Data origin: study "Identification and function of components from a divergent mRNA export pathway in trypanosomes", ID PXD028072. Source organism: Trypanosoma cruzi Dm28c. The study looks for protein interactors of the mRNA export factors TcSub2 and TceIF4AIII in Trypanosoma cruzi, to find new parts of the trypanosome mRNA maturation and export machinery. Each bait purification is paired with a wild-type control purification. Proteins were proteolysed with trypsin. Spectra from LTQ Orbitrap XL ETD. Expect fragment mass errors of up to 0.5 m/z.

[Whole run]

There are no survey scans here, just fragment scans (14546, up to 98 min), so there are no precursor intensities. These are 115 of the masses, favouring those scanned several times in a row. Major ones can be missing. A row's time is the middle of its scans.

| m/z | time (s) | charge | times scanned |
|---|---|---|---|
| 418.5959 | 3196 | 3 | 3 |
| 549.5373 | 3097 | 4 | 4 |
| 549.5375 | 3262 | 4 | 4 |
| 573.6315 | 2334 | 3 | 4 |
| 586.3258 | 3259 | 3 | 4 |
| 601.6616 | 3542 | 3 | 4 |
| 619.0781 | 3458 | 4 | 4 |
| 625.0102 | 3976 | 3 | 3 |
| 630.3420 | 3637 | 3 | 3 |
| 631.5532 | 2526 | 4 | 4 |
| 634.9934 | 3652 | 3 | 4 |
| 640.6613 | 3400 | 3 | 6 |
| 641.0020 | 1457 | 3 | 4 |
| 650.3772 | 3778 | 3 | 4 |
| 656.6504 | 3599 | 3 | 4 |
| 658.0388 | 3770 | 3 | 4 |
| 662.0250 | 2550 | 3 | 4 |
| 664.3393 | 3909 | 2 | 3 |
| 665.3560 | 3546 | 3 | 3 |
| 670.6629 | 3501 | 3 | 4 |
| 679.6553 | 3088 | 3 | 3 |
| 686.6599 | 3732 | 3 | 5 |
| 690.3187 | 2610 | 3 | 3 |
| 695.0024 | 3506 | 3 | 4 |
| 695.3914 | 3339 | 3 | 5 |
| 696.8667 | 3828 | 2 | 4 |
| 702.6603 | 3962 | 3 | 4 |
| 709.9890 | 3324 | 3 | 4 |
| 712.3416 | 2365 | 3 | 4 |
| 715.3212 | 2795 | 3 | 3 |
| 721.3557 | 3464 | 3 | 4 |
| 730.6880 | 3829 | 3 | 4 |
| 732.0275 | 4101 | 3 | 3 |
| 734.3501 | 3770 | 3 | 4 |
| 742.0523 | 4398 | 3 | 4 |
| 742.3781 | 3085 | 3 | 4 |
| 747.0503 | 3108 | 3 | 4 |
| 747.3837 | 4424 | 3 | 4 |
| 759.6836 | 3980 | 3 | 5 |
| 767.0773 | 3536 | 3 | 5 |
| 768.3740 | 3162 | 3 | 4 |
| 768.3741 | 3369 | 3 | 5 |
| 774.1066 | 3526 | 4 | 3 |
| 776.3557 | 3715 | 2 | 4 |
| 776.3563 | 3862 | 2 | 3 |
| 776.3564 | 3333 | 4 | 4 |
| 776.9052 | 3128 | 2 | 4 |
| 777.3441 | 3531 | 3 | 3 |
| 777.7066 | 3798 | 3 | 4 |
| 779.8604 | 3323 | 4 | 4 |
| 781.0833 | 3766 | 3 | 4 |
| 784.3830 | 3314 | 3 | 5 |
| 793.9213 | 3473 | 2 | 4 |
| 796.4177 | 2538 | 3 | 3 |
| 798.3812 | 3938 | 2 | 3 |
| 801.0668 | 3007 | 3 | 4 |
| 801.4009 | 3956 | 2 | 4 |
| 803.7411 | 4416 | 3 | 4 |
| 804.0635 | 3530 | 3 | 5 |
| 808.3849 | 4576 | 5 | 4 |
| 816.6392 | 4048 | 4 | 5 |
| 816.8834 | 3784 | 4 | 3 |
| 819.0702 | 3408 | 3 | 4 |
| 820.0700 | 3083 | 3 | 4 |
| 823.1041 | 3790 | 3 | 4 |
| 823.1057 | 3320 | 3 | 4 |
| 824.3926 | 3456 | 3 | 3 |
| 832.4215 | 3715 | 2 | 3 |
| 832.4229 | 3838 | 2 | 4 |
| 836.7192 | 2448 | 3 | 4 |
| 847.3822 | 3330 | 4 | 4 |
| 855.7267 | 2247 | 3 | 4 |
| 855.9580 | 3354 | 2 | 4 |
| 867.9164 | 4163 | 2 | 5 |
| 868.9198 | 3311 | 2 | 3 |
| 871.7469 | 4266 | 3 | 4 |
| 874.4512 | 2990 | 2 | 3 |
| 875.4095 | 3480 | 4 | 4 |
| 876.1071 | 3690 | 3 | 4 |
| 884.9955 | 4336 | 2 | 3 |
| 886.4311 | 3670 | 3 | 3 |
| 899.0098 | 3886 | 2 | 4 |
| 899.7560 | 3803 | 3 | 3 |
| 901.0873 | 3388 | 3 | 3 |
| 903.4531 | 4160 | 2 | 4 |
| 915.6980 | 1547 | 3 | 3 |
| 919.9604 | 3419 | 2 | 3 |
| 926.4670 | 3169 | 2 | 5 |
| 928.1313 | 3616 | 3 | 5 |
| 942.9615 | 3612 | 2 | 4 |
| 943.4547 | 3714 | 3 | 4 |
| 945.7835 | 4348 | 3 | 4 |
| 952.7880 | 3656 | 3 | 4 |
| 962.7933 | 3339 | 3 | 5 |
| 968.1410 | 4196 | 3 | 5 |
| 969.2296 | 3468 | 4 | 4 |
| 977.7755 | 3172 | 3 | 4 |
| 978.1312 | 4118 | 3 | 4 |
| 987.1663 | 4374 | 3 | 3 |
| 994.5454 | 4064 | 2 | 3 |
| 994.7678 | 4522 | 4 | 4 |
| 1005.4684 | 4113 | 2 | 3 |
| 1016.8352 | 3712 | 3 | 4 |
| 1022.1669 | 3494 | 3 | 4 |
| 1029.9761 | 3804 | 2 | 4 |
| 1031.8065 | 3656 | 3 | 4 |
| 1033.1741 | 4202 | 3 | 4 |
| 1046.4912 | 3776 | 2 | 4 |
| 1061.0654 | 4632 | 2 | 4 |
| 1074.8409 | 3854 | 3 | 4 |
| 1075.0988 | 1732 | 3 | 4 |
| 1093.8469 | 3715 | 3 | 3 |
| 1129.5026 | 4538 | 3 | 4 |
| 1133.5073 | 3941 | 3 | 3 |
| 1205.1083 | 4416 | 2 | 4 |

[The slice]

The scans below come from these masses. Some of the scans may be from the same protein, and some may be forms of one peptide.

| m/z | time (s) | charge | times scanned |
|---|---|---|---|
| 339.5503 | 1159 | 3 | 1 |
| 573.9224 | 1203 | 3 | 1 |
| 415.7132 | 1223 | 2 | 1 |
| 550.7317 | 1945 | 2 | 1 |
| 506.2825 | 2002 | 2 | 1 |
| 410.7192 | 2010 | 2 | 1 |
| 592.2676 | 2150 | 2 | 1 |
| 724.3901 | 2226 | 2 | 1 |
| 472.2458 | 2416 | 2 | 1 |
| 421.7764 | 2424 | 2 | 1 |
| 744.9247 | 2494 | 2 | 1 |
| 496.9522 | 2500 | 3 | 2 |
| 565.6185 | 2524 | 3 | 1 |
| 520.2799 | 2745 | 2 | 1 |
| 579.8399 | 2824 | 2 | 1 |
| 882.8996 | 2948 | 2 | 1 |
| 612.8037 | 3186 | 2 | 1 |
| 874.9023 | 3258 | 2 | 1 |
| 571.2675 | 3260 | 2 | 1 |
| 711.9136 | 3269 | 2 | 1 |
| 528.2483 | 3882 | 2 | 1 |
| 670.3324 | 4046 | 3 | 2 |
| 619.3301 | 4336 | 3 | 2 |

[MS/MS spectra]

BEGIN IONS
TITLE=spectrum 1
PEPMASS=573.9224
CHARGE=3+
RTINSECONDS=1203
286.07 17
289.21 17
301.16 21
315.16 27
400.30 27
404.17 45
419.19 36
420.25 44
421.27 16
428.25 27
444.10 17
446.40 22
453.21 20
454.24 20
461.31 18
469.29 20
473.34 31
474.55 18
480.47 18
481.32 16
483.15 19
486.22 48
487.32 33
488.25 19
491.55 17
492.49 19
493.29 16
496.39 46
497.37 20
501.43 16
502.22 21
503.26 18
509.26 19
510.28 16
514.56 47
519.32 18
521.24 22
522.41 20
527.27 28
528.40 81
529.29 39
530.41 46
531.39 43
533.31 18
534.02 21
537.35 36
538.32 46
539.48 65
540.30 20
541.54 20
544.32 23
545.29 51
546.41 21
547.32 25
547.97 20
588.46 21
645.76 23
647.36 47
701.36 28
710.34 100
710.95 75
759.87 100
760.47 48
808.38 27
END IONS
Proposed peptides:
1) NSVEDDRDAAAGDTQR | 0.99
Peak annotations:
ion	m/z
b3	301.16
y3	404.17
y4	519.32
b5-H2O	527.27
b10++	537.35
b5	545.29
b5 isotope	546.41
y11++	588.46
y12++	645.76
y6	647.36
y13++	710.34
y14++	759.87

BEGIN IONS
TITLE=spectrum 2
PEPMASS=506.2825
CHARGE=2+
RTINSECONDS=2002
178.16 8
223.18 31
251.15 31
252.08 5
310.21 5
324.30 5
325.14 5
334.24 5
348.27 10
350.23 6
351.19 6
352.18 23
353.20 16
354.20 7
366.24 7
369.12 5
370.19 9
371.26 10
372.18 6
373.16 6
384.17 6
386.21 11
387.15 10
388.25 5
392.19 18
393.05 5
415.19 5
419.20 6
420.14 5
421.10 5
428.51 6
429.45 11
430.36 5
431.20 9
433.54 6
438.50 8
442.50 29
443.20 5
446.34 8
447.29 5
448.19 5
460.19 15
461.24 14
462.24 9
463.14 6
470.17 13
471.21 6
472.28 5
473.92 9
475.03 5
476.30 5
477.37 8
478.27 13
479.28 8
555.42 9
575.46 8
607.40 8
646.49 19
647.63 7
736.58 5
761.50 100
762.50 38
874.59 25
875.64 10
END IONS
Proposed peptides:
1) HIDASLLSR | 0.99
Peak annotations:
ion	m/z
a2	223.18
b2	251.15
b3-H2O	348.27
b3	366.24
y5	575.46
y6	646.49
y6 isotope	647.63
y7	761.50
y7 isotope	762.50
y8	874.59
y8 isotope	875.64

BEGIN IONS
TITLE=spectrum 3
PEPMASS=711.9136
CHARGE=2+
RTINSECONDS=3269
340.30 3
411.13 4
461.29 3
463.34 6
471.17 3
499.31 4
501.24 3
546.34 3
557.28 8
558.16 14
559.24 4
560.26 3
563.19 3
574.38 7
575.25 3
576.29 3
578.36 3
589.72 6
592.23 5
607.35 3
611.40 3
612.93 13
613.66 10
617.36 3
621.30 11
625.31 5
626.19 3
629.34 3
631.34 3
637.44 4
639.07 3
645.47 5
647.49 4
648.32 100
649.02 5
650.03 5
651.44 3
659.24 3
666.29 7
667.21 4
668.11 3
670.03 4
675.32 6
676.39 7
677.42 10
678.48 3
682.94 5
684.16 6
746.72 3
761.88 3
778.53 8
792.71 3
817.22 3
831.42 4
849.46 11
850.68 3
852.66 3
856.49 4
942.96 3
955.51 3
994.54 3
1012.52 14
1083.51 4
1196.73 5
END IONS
Proposed peptides:
1) LLLAYATTLTNTK | 0.99
Peak annotations:
ion	m/z
b3	340.30
y4	463.34
a5	546.34
b5	574.38
b5 isotope	575.25
y5	576.29
b6	645.47
y6	677.42
y6 isotope	678.48
y7	778.53
y8-H2O	831.42
y8	849.46
y9-H2O	994.54
y9	1012.52
y11	1196.73

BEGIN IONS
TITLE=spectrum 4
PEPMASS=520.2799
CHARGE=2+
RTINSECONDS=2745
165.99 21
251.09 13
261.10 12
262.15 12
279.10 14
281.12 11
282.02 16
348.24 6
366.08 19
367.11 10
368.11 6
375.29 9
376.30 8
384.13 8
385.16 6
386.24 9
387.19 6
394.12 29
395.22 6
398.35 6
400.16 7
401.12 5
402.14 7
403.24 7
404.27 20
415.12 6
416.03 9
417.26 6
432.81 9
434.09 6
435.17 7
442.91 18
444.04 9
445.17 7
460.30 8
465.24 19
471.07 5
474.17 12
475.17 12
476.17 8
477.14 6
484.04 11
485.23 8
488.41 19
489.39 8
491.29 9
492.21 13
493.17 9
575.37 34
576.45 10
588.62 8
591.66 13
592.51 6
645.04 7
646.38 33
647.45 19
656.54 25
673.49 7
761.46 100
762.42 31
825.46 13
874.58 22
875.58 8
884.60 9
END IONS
Against scan 2, the neutral mass is about 27.99 Da heavier. The peaks in common include that scan's y5, y6, y7 and y8. Shifted by that mass: that scan's b2 to 279.10, b3 to 394.12.
Proposed peptides:
1) (+27.99)-HIDASLLSR | 0.85
Peak annotations:
ion	m/z
b1	165.99
a2	251.09
b2-H2O	261.10
y2	262.15
b2	279.10
y3	375.29
b3	394.12
b3 isotope	395.22
b4	465.24
y4	488.41
y4 isotope	489.39
y5	575.37
y5 isotope	576.45
y6	646.38
y6 isotope	647.45
y7	761.46
y7 isotope	762.42
y8	874.58
y8 isotope	875.58

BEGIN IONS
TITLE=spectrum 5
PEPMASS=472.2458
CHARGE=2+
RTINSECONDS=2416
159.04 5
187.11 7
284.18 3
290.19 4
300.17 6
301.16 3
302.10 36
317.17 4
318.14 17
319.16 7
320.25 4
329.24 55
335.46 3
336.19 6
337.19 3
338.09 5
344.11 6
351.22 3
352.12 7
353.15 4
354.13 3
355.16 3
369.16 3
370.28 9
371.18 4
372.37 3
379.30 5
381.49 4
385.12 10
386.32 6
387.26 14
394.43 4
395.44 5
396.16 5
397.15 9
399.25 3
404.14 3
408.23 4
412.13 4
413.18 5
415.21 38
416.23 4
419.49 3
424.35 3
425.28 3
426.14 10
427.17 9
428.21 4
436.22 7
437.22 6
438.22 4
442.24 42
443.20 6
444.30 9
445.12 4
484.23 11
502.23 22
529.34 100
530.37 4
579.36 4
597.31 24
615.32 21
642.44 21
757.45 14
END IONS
Proposed peptides:
1) DADLSLPGR | 0.99
Peak annotations:
ion	m/z
a2	159.04
b2	187.11
b3-H2O	284.18
b3	302.10
y3	329.24
y7-H2O++	370.28
a4	387.26
b4-H2O	397.15
b4	415.21
b4 isotope	416.23
y4-NH3	425.28
y4	442.24
y4 isotope	443.20
b5-H2O	484.23
b5	502.23
y5	529.34
y5 isotope	530.37
b6-H2O	597.31
b6	615.32
y6	642.44
y7	757.45

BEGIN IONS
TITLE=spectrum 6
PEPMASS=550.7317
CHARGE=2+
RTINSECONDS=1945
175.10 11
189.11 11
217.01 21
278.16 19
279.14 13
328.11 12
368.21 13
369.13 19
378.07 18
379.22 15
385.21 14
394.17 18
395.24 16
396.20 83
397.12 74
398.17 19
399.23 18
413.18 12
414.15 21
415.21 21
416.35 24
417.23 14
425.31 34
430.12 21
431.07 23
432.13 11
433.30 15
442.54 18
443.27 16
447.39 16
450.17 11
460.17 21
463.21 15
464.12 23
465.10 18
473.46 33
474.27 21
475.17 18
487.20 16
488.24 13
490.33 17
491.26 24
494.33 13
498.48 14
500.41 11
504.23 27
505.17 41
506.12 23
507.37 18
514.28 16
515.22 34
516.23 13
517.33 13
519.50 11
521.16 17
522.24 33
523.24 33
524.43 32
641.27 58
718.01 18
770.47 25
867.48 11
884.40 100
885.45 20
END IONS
Proposed peptides:
1) TDNETDFMK | 0.99
Peak annotations:
ion	m/z
a2	189.11
b2	217.01
y2	278.16
y3	425.31
b4	460.17
y8++	500.41
y5	641.27
y6	770.47
y7	884.40
y7 isotope	885.45

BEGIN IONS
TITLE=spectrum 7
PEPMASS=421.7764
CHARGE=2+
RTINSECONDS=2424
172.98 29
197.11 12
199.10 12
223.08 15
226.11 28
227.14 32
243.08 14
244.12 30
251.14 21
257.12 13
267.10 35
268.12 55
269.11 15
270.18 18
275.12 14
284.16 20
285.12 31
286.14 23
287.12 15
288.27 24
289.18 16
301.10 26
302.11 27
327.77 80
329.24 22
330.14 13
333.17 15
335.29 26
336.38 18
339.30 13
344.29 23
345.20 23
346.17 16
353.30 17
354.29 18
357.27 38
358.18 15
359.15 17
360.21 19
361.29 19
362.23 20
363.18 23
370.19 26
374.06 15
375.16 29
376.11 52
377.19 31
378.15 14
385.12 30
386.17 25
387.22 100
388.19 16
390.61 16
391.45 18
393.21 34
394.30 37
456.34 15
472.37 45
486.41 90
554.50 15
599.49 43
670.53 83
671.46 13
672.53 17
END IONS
Proposed peptides:
1) TAALVVLR | 0.98
Peak annotations:
ion	m/z
b3-H2O	226.11
b3	244.12
y2	288.27
b4-H2O	339.30
b4	357.27
y3	387.22
y3 isotope	388.19
b5	456.34
y4	486.41
y5	599.49
y6	670.53
y6 isotope	671.46

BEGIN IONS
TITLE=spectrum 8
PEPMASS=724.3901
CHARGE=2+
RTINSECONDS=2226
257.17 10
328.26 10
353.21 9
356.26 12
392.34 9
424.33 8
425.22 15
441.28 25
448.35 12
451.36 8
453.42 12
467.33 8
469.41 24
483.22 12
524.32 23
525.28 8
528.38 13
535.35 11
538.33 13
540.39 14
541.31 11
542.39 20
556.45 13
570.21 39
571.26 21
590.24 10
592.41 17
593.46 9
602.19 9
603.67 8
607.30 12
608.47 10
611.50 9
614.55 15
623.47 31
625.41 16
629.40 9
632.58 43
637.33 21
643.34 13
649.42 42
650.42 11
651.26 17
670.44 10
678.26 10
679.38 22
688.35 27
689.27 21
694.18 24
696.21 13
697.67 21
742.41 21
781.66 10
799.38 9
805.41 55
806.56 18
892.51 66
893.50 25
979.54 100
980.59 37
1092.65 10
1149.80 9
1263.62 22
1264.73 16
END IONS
Proposed peptides:
1) AIGGGLSSVGGGSSTIK | 0.99
Peak annotations:
ion	m/z
a5	328.26
b5	356.26
a6	441.28
y4	448.35
b6-H2O	451.36
b6	469.41
a7	528.38
y5	535.35
b7-H2O	538.33
b7	556.45
y6	592.41
y15-H2O++	623.47
b8-H2O	625.41
y15++	632.58
b8	643.34
y7	649.42
y7 isotope	650.42
y8-H2O	688.35
b9	742.41
b10	799.38
y9	805.41
y9 isotope	806.56
y10	892.51
y10 isotope	893.50
y11	979.54
y11 isotope	980.59
y12	1092.65
y15	1263.62
y15 isotope	1264.73

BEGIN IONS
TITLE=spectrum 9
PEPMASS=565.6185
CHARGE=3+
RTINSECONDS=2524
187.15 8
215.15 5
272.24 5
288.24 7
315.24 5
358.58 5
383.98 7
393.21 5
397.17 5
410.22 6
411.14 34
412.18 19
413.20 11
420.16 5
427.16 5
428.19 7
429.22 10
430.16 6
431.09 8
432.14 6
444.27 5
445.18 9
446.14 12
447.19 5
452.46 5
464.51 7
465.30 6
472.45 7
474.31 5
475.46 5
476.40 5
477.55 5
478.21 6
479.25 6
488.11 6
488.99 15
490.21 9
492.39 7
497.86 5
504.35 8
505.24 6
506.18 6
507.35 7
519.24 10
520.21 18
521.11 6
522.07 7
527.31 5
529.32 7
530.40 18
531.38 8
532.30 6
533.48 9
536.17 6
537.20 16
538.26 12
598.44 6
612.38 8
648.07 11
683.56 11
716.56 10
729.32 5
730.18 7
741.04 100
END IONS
Proposed peptides:
1) DVDAAYMNKVELQAK | 0.50
Peak annotations:
ion	m/z
a2	187.15
b2	215.15
y10++	612.38
y11++	648.07
y12++	683.56
y13++	741.04

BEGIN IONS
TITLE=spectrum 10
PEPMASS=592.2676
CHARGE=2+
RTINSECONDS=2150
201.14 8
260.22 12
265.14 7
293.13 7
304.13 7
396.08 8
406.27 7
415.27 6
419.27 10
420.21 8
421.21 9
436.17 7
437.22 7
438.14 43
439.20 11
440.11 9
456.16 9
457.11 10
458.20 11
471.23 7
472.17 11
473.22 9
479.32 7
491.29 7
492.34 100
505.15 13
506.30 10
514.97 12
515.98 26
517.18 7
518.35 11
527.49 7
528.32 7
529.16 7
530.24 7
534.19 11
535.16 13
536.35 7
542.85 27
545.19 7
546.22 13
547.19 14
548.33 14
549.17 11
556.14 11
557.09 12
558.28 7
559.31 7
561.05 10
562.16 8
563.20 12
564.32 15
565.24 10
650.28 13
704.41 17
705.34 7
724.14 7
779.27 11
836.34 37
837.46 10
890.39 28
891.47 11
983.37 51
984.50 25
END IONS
Proposed peptides:
1) VTFGEDC(+57.02)DIK | 0.99
Peak annotations:
ion	m/z
b2	201.14
y2	260.22
y8++	492.34
b5	534.19
y4	535.16
y9++	542.85
y5	650.28
y6	779.27
y7	836.34
y7 isotope	837.46
y8	983.37
y8 isotope	984.50

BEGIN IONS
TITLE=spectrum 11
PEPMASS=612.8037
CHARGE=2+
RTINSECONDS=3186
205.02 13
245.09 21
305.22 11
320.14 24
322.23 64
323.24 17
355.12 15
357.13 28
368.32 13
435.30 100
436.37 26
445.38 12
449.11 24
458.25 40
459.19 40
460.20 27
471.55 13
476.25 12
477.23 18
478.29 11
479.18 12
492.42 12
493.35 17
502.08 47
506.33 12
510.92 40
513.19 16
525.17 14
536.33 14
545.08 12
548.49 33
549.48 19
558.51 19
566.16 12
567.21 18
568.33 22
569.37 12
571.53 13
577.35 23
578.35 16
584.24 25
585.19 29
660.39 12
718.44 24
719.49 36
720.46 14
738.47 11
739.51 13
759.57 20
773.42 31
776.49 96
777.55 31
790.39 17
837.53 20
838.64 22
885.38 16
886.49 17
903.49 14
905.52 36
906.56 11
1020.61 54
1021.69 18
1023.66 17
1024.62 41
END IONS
Proposed peptides:
1) GFDEGNGLLFR | 0.99
Peak annotations:
ion	m/z
b2	205.02
y2-NH3	305.22
b3	320.14
y2	322.23
y3	435.30
y3 isotope	436.37
b4	449.11
b5	506.33
y9++	510.92
y4	548.49
y6	719.49
y6 isotope	720.46
y7	776.49
y7 isotope	777.55
b8	790.39
b9-H2O	885.38
b9-NH3	886.49
b9	903.49
y8	905.52
y8 isotope	906.56
y9	1020.61
y9 isotope	1021.69

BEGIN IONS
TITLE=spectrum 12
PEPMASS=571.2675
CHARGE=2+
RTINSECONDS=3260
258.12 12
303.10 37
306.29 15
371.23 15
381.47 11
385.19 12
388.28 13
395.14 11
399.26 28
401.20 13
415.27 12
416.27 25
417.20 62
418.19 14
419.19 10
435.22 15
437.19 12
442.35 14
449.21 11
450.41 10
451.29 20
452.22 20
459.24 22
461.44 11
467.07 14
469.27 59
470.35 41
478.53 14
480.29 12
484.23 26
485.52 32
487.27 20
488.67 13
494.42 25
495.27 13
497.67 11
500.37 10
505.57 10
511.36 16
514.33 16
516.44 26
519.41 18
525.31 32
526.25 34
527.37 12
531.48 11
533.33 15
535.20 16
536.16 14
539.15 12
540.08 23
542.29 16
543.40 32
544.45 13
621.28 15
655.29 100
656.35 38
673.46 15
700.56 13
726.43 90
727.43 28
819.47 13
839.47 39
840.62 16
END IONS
Proposed peptides:
1) GNMLAWYMR | 0.99
Peak annotations:
ion	m/z
b3	303.10
y2	306.29
b4-NH3	399.26
b4	416.27
y3-H2O	451.29
y3-NH3	452.22
y3	469.27
b5	487.27
y4	655.29
y4 isotope	656.35
y5	726.43
y5 isotope	727.43
y6	839.47
y6 isotope	840.62

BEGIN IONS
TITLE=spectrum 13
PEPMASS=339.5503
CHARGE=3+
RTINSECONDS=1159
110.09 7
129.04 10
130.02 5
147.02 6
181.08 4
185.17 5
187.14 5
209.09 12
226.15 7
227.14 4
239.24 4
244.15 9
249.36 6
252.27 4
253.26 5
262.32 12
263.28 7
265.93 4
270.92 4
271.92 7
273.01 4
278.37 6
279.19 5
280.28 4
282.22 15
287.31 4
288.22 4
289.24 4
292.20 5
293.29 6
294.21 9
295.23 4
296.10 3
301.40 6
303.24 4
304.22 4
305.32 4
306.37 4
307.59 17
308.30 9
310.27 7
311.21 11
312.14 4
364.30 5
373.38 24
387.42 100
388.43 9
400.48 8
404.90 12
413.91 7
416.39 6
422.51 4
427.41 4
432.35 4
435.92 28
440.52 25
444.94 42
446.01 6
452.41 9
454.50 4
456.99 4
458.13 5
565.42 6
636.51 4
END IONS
Proposed peptides:
1) HAVVRPLPK | 0.99
Peak annotations:
ion	m/z
y1-H2O	129.04
y1	147.02
b2	209.09
y2	244.15
b5++	282.22
y8+++	294.21
b3	308.30
b7++	387.42
y7++	404.90
b8++	435.92
y8++	440.52

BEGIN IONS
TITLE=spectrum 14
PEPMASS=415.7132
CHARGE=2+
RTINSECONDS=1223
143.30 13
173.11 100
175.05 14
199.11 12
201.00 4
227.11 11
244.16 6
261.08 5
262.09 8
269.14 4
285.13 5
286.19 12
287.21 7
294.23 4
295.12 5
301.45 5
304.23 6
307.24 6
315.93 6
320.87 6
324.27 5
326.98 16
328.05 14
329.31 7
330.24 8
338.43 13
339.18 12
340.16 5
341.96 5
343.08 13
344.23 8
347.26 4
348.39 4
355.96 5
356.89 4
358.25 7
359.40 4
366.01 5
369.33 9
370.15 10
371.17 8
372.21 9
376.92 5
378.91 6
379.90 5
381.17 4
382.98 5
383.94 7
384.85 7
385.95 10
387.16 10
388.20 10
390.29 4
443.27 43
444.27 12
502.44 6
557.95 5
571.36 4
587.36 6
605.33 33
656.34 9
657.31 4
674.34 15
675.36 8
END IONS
Proposed peptides: none found

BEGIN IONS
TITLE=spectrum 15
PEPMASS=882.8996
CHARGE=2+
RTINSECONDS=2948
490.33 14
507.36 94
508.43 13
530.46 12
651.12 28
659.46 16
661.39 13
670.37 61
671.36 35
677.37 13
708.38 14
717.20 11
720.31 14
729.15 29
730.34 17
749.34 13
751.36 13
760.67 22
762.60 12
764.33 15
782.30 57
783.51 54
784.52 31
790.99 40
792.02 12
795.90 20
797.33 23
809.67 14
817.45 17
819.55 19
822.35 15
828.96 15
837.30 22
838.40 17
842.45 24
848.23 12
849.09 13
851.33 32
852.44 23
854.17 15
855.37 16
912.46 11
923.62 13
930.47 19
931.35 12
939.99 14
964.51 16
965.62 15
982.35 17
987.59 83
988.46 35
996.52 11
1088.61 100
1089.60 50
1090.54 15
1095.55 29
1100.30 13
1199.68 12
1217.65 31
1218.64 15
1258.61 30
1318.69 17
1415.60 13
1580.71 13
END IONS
Proposed peptides:
1) IAFDTETGM(+15.99)LYC(+57.02)TAR | 0.99
Peak annotations:
ion	m/z
y4-NH3	490.33
y4	507.36
y4 isotope	508.43
b5-H2O	530.46
b6-H2O	659.46
y5	670.37
b6	677.37
y6	783.51
y6 isotope	784.52
y13++	790.99
b8-H2O	817.45
y7	930.47
y7 isotope	931.35
b9-H2O	964.51
y8	987.59
y8 isotope	988.46
y9	1088.61
y9 isotope	1089.60
b10	1095.55
y10	1217.65
y10 isotope	1218.64
b11	1258.61
y11	1318.69
y13	1580.71

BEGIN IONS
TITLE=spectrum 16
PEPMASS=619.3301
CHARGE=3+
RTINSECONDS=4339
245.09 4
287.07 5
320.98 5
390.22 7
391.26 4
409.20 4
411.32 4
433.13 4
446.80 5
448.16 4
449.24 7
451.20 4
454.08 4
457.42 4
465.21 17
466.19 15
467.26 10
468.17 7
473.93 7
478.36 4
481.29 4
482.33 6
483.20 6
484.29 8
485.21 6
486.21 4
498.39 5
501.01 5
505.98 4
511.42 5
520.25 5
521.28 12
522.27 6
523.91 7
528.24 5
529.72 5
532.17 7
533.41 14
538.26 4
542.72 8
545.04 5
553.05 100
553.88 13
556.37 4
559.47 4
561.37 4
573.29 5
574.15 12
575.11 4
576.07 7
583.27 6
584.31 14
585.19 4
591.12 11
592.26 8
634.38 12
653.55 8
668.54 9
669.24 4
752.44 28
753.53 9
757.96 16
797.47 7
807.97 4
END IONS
Proposed peptides:
1) IEVPLAEPPLYLWC(+57.02)R | 0.90
Peak annotations:
ion	m/z
y3	521.28
y8++	553.05
y4	634.38
b12++	668.54
b7	752.44
b7 isotope	753.53
y12++	757.96
y5	797.47

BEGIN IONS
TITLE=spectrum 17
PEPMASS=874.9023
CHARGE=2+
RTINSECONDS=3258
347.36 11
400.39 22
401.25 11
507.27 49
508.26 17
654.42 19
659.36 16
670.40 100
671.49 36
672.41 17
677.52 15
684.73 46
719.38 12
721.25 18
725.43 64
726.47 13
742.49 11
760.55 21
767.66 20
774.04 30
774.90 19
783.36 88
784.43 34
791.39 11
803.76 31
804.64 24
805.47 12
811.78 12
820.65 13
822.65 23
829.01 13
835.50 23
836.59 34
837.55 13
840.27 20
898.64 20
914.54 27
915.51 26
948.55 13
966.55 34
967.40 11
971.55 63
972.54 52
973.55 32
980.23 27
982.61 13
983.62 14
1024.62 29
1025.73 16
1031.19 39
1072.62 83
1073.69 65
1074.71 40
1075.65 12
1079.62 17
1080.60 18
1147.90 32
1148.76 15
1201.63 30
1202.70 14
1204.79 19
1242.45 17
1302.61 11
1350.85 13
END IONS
Relative to scan 15, the neutral mass is about 15.99 Da lighter. Recurring here: that scan's b6, y4 and y5. Moved by the same mass: that scan's b10 to 1079.62, y7 to 914.54, y8 to 971.55, y9 to 1072.62, y10 to 1201.63.
Proposed peptides:
1) IAFDTETGMLYC(+57.02)TAR | 0.99
Peak annotations:
ion	m/z
y3	347.36
y4	507.27
y4 isotope	508.26
b6-H2O	659.36
y5	670.40
y5 isotope	671.49
b6	677.52
b8	835.50
y7	914.54
b9-H2O	948.55
b9	966.55
b9 isotope	967.40
y8	971.55
y9	1072.62
y9 isotope	1073.69
b10	1079.62
y10	1201.63
y10 isotope	1202.70
y11	1302.61

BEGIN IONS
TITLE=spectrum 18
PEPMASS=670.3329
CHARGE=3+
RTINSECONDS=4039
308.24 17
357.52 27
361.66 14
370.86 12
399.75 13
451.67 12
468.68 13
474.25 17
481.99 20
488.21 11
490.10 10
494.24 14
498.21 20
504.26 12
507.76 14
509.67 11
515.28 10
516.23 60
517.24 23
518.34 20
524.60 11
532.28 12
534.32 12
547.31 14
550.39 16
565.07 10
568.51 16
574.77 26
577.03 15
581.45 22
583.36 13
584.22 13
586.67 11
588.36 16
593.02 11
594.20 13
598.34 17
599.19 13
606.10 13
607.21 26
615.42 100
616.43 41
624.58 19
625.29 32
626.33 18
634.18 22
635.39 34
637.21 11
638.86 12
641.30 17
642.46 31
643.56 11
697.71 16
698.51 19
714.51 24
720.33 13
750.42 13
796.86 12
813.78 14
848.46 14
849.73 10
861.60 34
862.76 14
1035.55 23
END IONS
Proposed peptides:
1) SNSEEYPDILFVPTLER | 0.90
Peak annotations:
ion	m/z
b5	547.31
b10++	574.77
y5	615.42
y5 isotope	616.43
y6	714.51
b14++ or y13++	796.86
y7	861.60
y7 isotope	862.76
b9	1035.55

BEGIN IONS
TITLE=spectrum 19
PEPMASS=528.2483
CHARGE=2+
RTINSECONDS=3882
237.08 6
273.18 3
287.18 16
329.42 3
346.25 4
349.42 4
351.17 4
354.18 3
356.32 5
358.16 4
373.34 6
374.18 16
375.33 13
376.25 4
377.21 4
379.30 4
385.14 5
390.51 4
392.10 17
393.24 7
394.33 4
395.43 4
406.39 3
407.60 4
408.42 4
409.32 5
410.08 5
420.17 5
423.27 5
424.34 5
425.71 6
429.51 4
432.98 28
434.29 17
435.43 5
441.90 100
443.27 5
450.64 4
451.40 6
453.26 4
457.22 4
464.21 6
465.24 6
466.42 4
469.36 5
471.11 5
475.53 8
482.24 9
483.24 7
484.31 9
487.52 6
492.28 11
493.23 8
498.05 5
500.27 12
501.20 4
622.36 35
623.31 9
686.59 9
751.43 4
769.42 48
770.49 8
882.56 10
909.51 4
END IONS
Proposed peptides:
1) (+42.01)-MLFSC(+57.02)VEK | 0.98
Peak annotations:
ion	m/z
b2	287.18
y3	375.33
y3 isotope	376.25
y7-H2O++	432.98
b3	434.29
b3 isotope	435.43
y7++	441.90
y5	622.36
y5 isotope	623.31
y6-H2O	751.43
y6	769.42
y6 isotope	770.49
y7	882.56
b7	909.51

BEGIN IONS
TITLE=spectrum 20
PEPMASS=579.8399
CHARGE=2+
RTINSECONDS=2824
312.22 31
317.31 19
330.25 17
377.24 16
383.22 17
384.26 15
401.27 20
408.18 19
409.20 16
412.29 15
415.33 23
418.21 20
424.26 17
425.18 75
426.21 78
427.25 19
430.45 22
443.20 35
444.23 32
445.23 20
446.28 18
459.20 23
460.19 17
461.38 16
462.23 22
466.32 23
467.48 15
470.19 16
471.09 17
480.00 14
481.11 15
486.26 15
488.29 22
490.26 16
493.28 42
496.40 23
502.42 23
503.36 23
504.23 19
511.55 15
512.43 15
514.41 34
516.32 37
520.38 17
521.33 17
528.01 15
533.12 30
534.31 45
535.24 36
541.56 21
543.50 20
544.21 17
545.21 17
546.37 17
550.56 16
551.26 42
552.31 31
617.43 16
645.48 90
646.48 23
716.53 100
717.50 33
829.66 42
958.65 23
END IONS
Proposed peptides:
1) LSELASQLGIK | 0.99
Peak annotations:
ion	m/z
b3-H2O	312.22
y3	317.31
b3	330.25
a4 or y8++	415.33
y4	430.45
b4	443.20
y9++	480.00
b5-H2O	496.40
b5	514.41
y6	645.48
y6 isotope	646.48
y7	716.53
y7 isotope	717.50
y8	829.66
y9	958.65

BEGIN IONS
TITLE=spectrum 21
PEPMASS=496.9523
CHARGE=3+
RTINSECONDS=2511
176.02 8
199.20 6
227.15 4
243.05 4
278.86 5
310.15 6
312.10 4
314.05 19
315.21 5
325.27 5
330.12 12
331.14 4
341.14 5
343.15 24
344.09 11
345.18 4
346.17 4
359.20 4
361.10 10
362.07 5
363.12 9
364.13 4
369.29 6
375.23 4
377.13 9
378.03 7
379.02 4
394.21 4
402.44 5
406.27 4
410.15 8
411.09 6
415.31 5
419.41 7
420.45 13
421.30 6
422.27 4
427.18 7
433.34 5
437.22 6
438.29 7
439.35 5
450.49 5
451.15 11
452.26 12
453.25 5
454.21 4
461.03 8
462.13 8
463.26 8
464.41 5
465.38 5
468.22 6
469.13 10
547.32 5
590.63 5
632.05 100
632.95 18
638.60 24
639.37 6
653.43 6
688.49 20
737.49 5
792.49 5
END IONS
Proposed peptides:
1) IIARPSVVDIDYK | 0.98
Peak annotations:
ion	m/z
a2	199.20
b2	227.15
y2	310.15
y6++	377.13
y11++	632.05
b6	638.60
y5	653.43
y12++	688.49
b7	737.49

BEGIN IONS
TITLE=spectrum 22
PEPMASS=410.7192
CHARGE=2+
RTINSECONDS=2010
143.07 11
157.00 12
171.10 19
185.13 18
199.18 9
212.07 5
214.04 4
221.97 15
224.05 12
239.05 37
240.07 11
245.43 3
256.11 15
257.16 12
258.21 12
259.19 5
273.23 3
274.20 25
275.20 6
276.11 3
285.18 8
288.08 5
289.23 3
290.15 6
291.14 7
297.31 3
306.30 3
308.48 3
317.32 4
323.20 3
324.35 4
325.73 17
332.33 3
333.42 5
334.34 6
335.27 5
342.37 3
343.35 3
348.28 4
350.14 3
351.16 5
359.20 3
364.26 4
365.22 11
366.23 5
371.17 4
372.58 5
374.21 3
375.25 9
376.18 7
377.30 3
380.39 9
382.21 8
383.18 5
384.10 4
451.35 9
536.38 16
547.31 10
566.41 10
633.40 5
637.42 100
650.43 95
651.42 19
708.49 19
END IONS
Proposed peptides:
1) AVNFDVR | 0.90
Peak annotations:
ion	m/z
a2	143.07
b2	171.10
y2-H2O	256.11
y2	274.20
b3	285.18
y5++	325.73
y6++	375.25
y4	536.38
b5	547.31
y5-NH3	633.40
y5	650.43
y5 isotope	651.42

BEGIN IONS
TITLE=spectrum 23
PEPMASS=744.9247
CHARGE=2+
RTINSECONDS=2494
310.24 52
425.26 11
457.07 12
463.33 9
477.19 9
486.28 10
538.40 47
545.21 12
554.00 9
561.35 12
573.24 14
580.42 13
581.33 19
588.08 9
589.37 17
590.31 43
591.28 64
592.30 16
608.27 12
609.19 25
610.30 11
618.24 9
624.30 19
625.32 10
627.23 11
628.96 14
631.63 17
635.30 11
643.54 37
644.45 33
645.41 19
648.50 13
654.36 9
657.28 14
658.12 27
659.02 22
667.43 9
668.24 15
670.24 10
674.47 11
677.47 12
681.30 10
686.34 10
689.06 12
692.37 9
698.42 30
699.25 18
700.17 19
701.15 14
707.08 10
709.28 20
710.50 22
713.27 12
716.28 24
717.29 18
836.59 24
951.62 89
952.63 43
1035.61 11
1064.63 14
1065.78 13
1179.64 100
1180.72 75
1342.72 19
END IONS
Proposed peptides:
1) IIARPSVVDIDYK | 0.99
Peak annotations:
ion	m/z
y2	310.24
y3	425.26
y4	538.40
b11++	590.31
y5-H2O	635.30
b8	836.59
b9	951.62
b9 isotope	952.63
y9	1035.61
b10	1064.63
b11	1179.64
b11 isotope	1180.72
b12	1342.72

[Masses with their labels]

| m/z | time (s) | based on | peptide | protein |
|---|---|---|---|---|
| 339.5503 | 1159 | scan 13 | HAVVRPLPK | Uncharacterized protein (A0A2V2USE3) |
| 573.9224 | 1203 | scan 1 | NSVEDDRDAAAGDTQR | Present in the outer mitochondrial membrane proteome 37 (A0A2V2X772) |
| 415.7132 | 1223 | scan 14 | no label | - |
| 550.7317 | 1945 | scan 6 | TDNETDFMK | Uncharacterized protein (A0A2V2USE3) |
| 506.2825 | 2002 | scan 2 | HIDASLLSR | Uncharacterized protein (A0A2V2USE3) |
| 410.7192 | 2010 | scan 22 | AVNFDVR | Uncharacterized protein (A0A2V2USE3) |
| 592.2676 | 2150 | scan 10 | VTFGEDC(+57.02)DIK | DUF1935 domain-containing protein (A0A2V2VGT1) |
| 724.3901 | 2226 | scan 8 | AIGGGLSSVGGGSSTIK | KRT6A of Homo sapiens (or a close relative), a contaminant |
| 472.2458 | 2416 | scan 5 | DADLSLPGR | Uncharacterized protein (A0A2V2USE3) |
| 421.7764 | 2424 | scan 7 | TAALVVLR | Present in the outer mitochondrial membrane proteome 37 (A0A2V2X772) |
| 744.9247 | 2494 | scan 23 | IIARPSVVDIDYK | Uncharacterized protein (A0A2V2USE3) |
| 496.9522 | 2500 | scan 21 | IIARPSVVDIDYK | Uncharacterized protein (A0A2V2USE3) |
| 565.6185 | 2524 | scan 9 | DVDAAYMNKVELQAK (only a guess) | KRT6A of Homo sapiens (or a close relative), a contaminant, if the peptide is right |
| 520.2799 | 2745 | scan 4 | (+27.99)-HIDASLLSR | Uncharacterized protein (A0A2V2USE3) |
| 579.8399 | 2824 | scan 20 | LSELASQLGIK | a variant or close relative of Uncharacterized protein (A0A2V2USE3) |
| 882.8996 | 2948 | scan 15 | IAFDTETGM(+15.99)LYC(+57.02)TAR | Uncharacterized protein (A0A2V2USE3) |
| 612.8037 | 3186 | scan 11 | GFDEGNGLLFR | DUF1935 domain-containing protein (A0A2V2VGT1) |
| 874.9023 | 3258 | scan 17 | IAFDTETGMLYC(+57.02)TAR | Uncharacterized protein (A0A2V2USE3) |
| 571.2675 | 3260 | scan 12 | GNMLAWYMR | Uncharacterized protein (A0A2V2USE3) |
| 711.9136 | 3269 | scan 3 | LLLAYATTLTNTK | Present in the outer mitochondrial membrane proteome 37 (A0A2V2X772) |
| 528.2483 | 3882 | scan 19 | (+42.01)-MLFSC(+57.02)VEK | Uncharacterized protein (A0A2V2USE3) |
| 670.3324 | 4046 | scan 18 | SNSEEYPDILFVPTLER | Uncharacterized protein (A0A2V2USE3) |
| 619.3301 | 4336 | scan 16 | IEVPLAEPPLYLWC(+57.02)R | Uncharacterized protein (A0A2V2USE3) |

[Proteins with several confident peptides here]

- Scans 1, 3 and 7: 3 peptides of Present in the outer mitochondrial membrane proteome 37 (C3747_26g219, A0A2V2X772). These scans cover residues 94-101, 108-123 and 487-499 of its 579 residues.
- Scans 2, 4, 5, 6, 12, 13, 15, 16, 17, 18, 19, 20, 21, 22 and 23: 12 peptides of Uncharacterized protein (C4B63_104g101, A0A2V2USE3) or of its close relatives.
- Scans 10 and 11: 2 peptides of DUF1935 domain-containing protein (C3747_64g1167c, A0A2V2VGT1). These scans cover residues 29-39 and 63-72 of its 131 residues.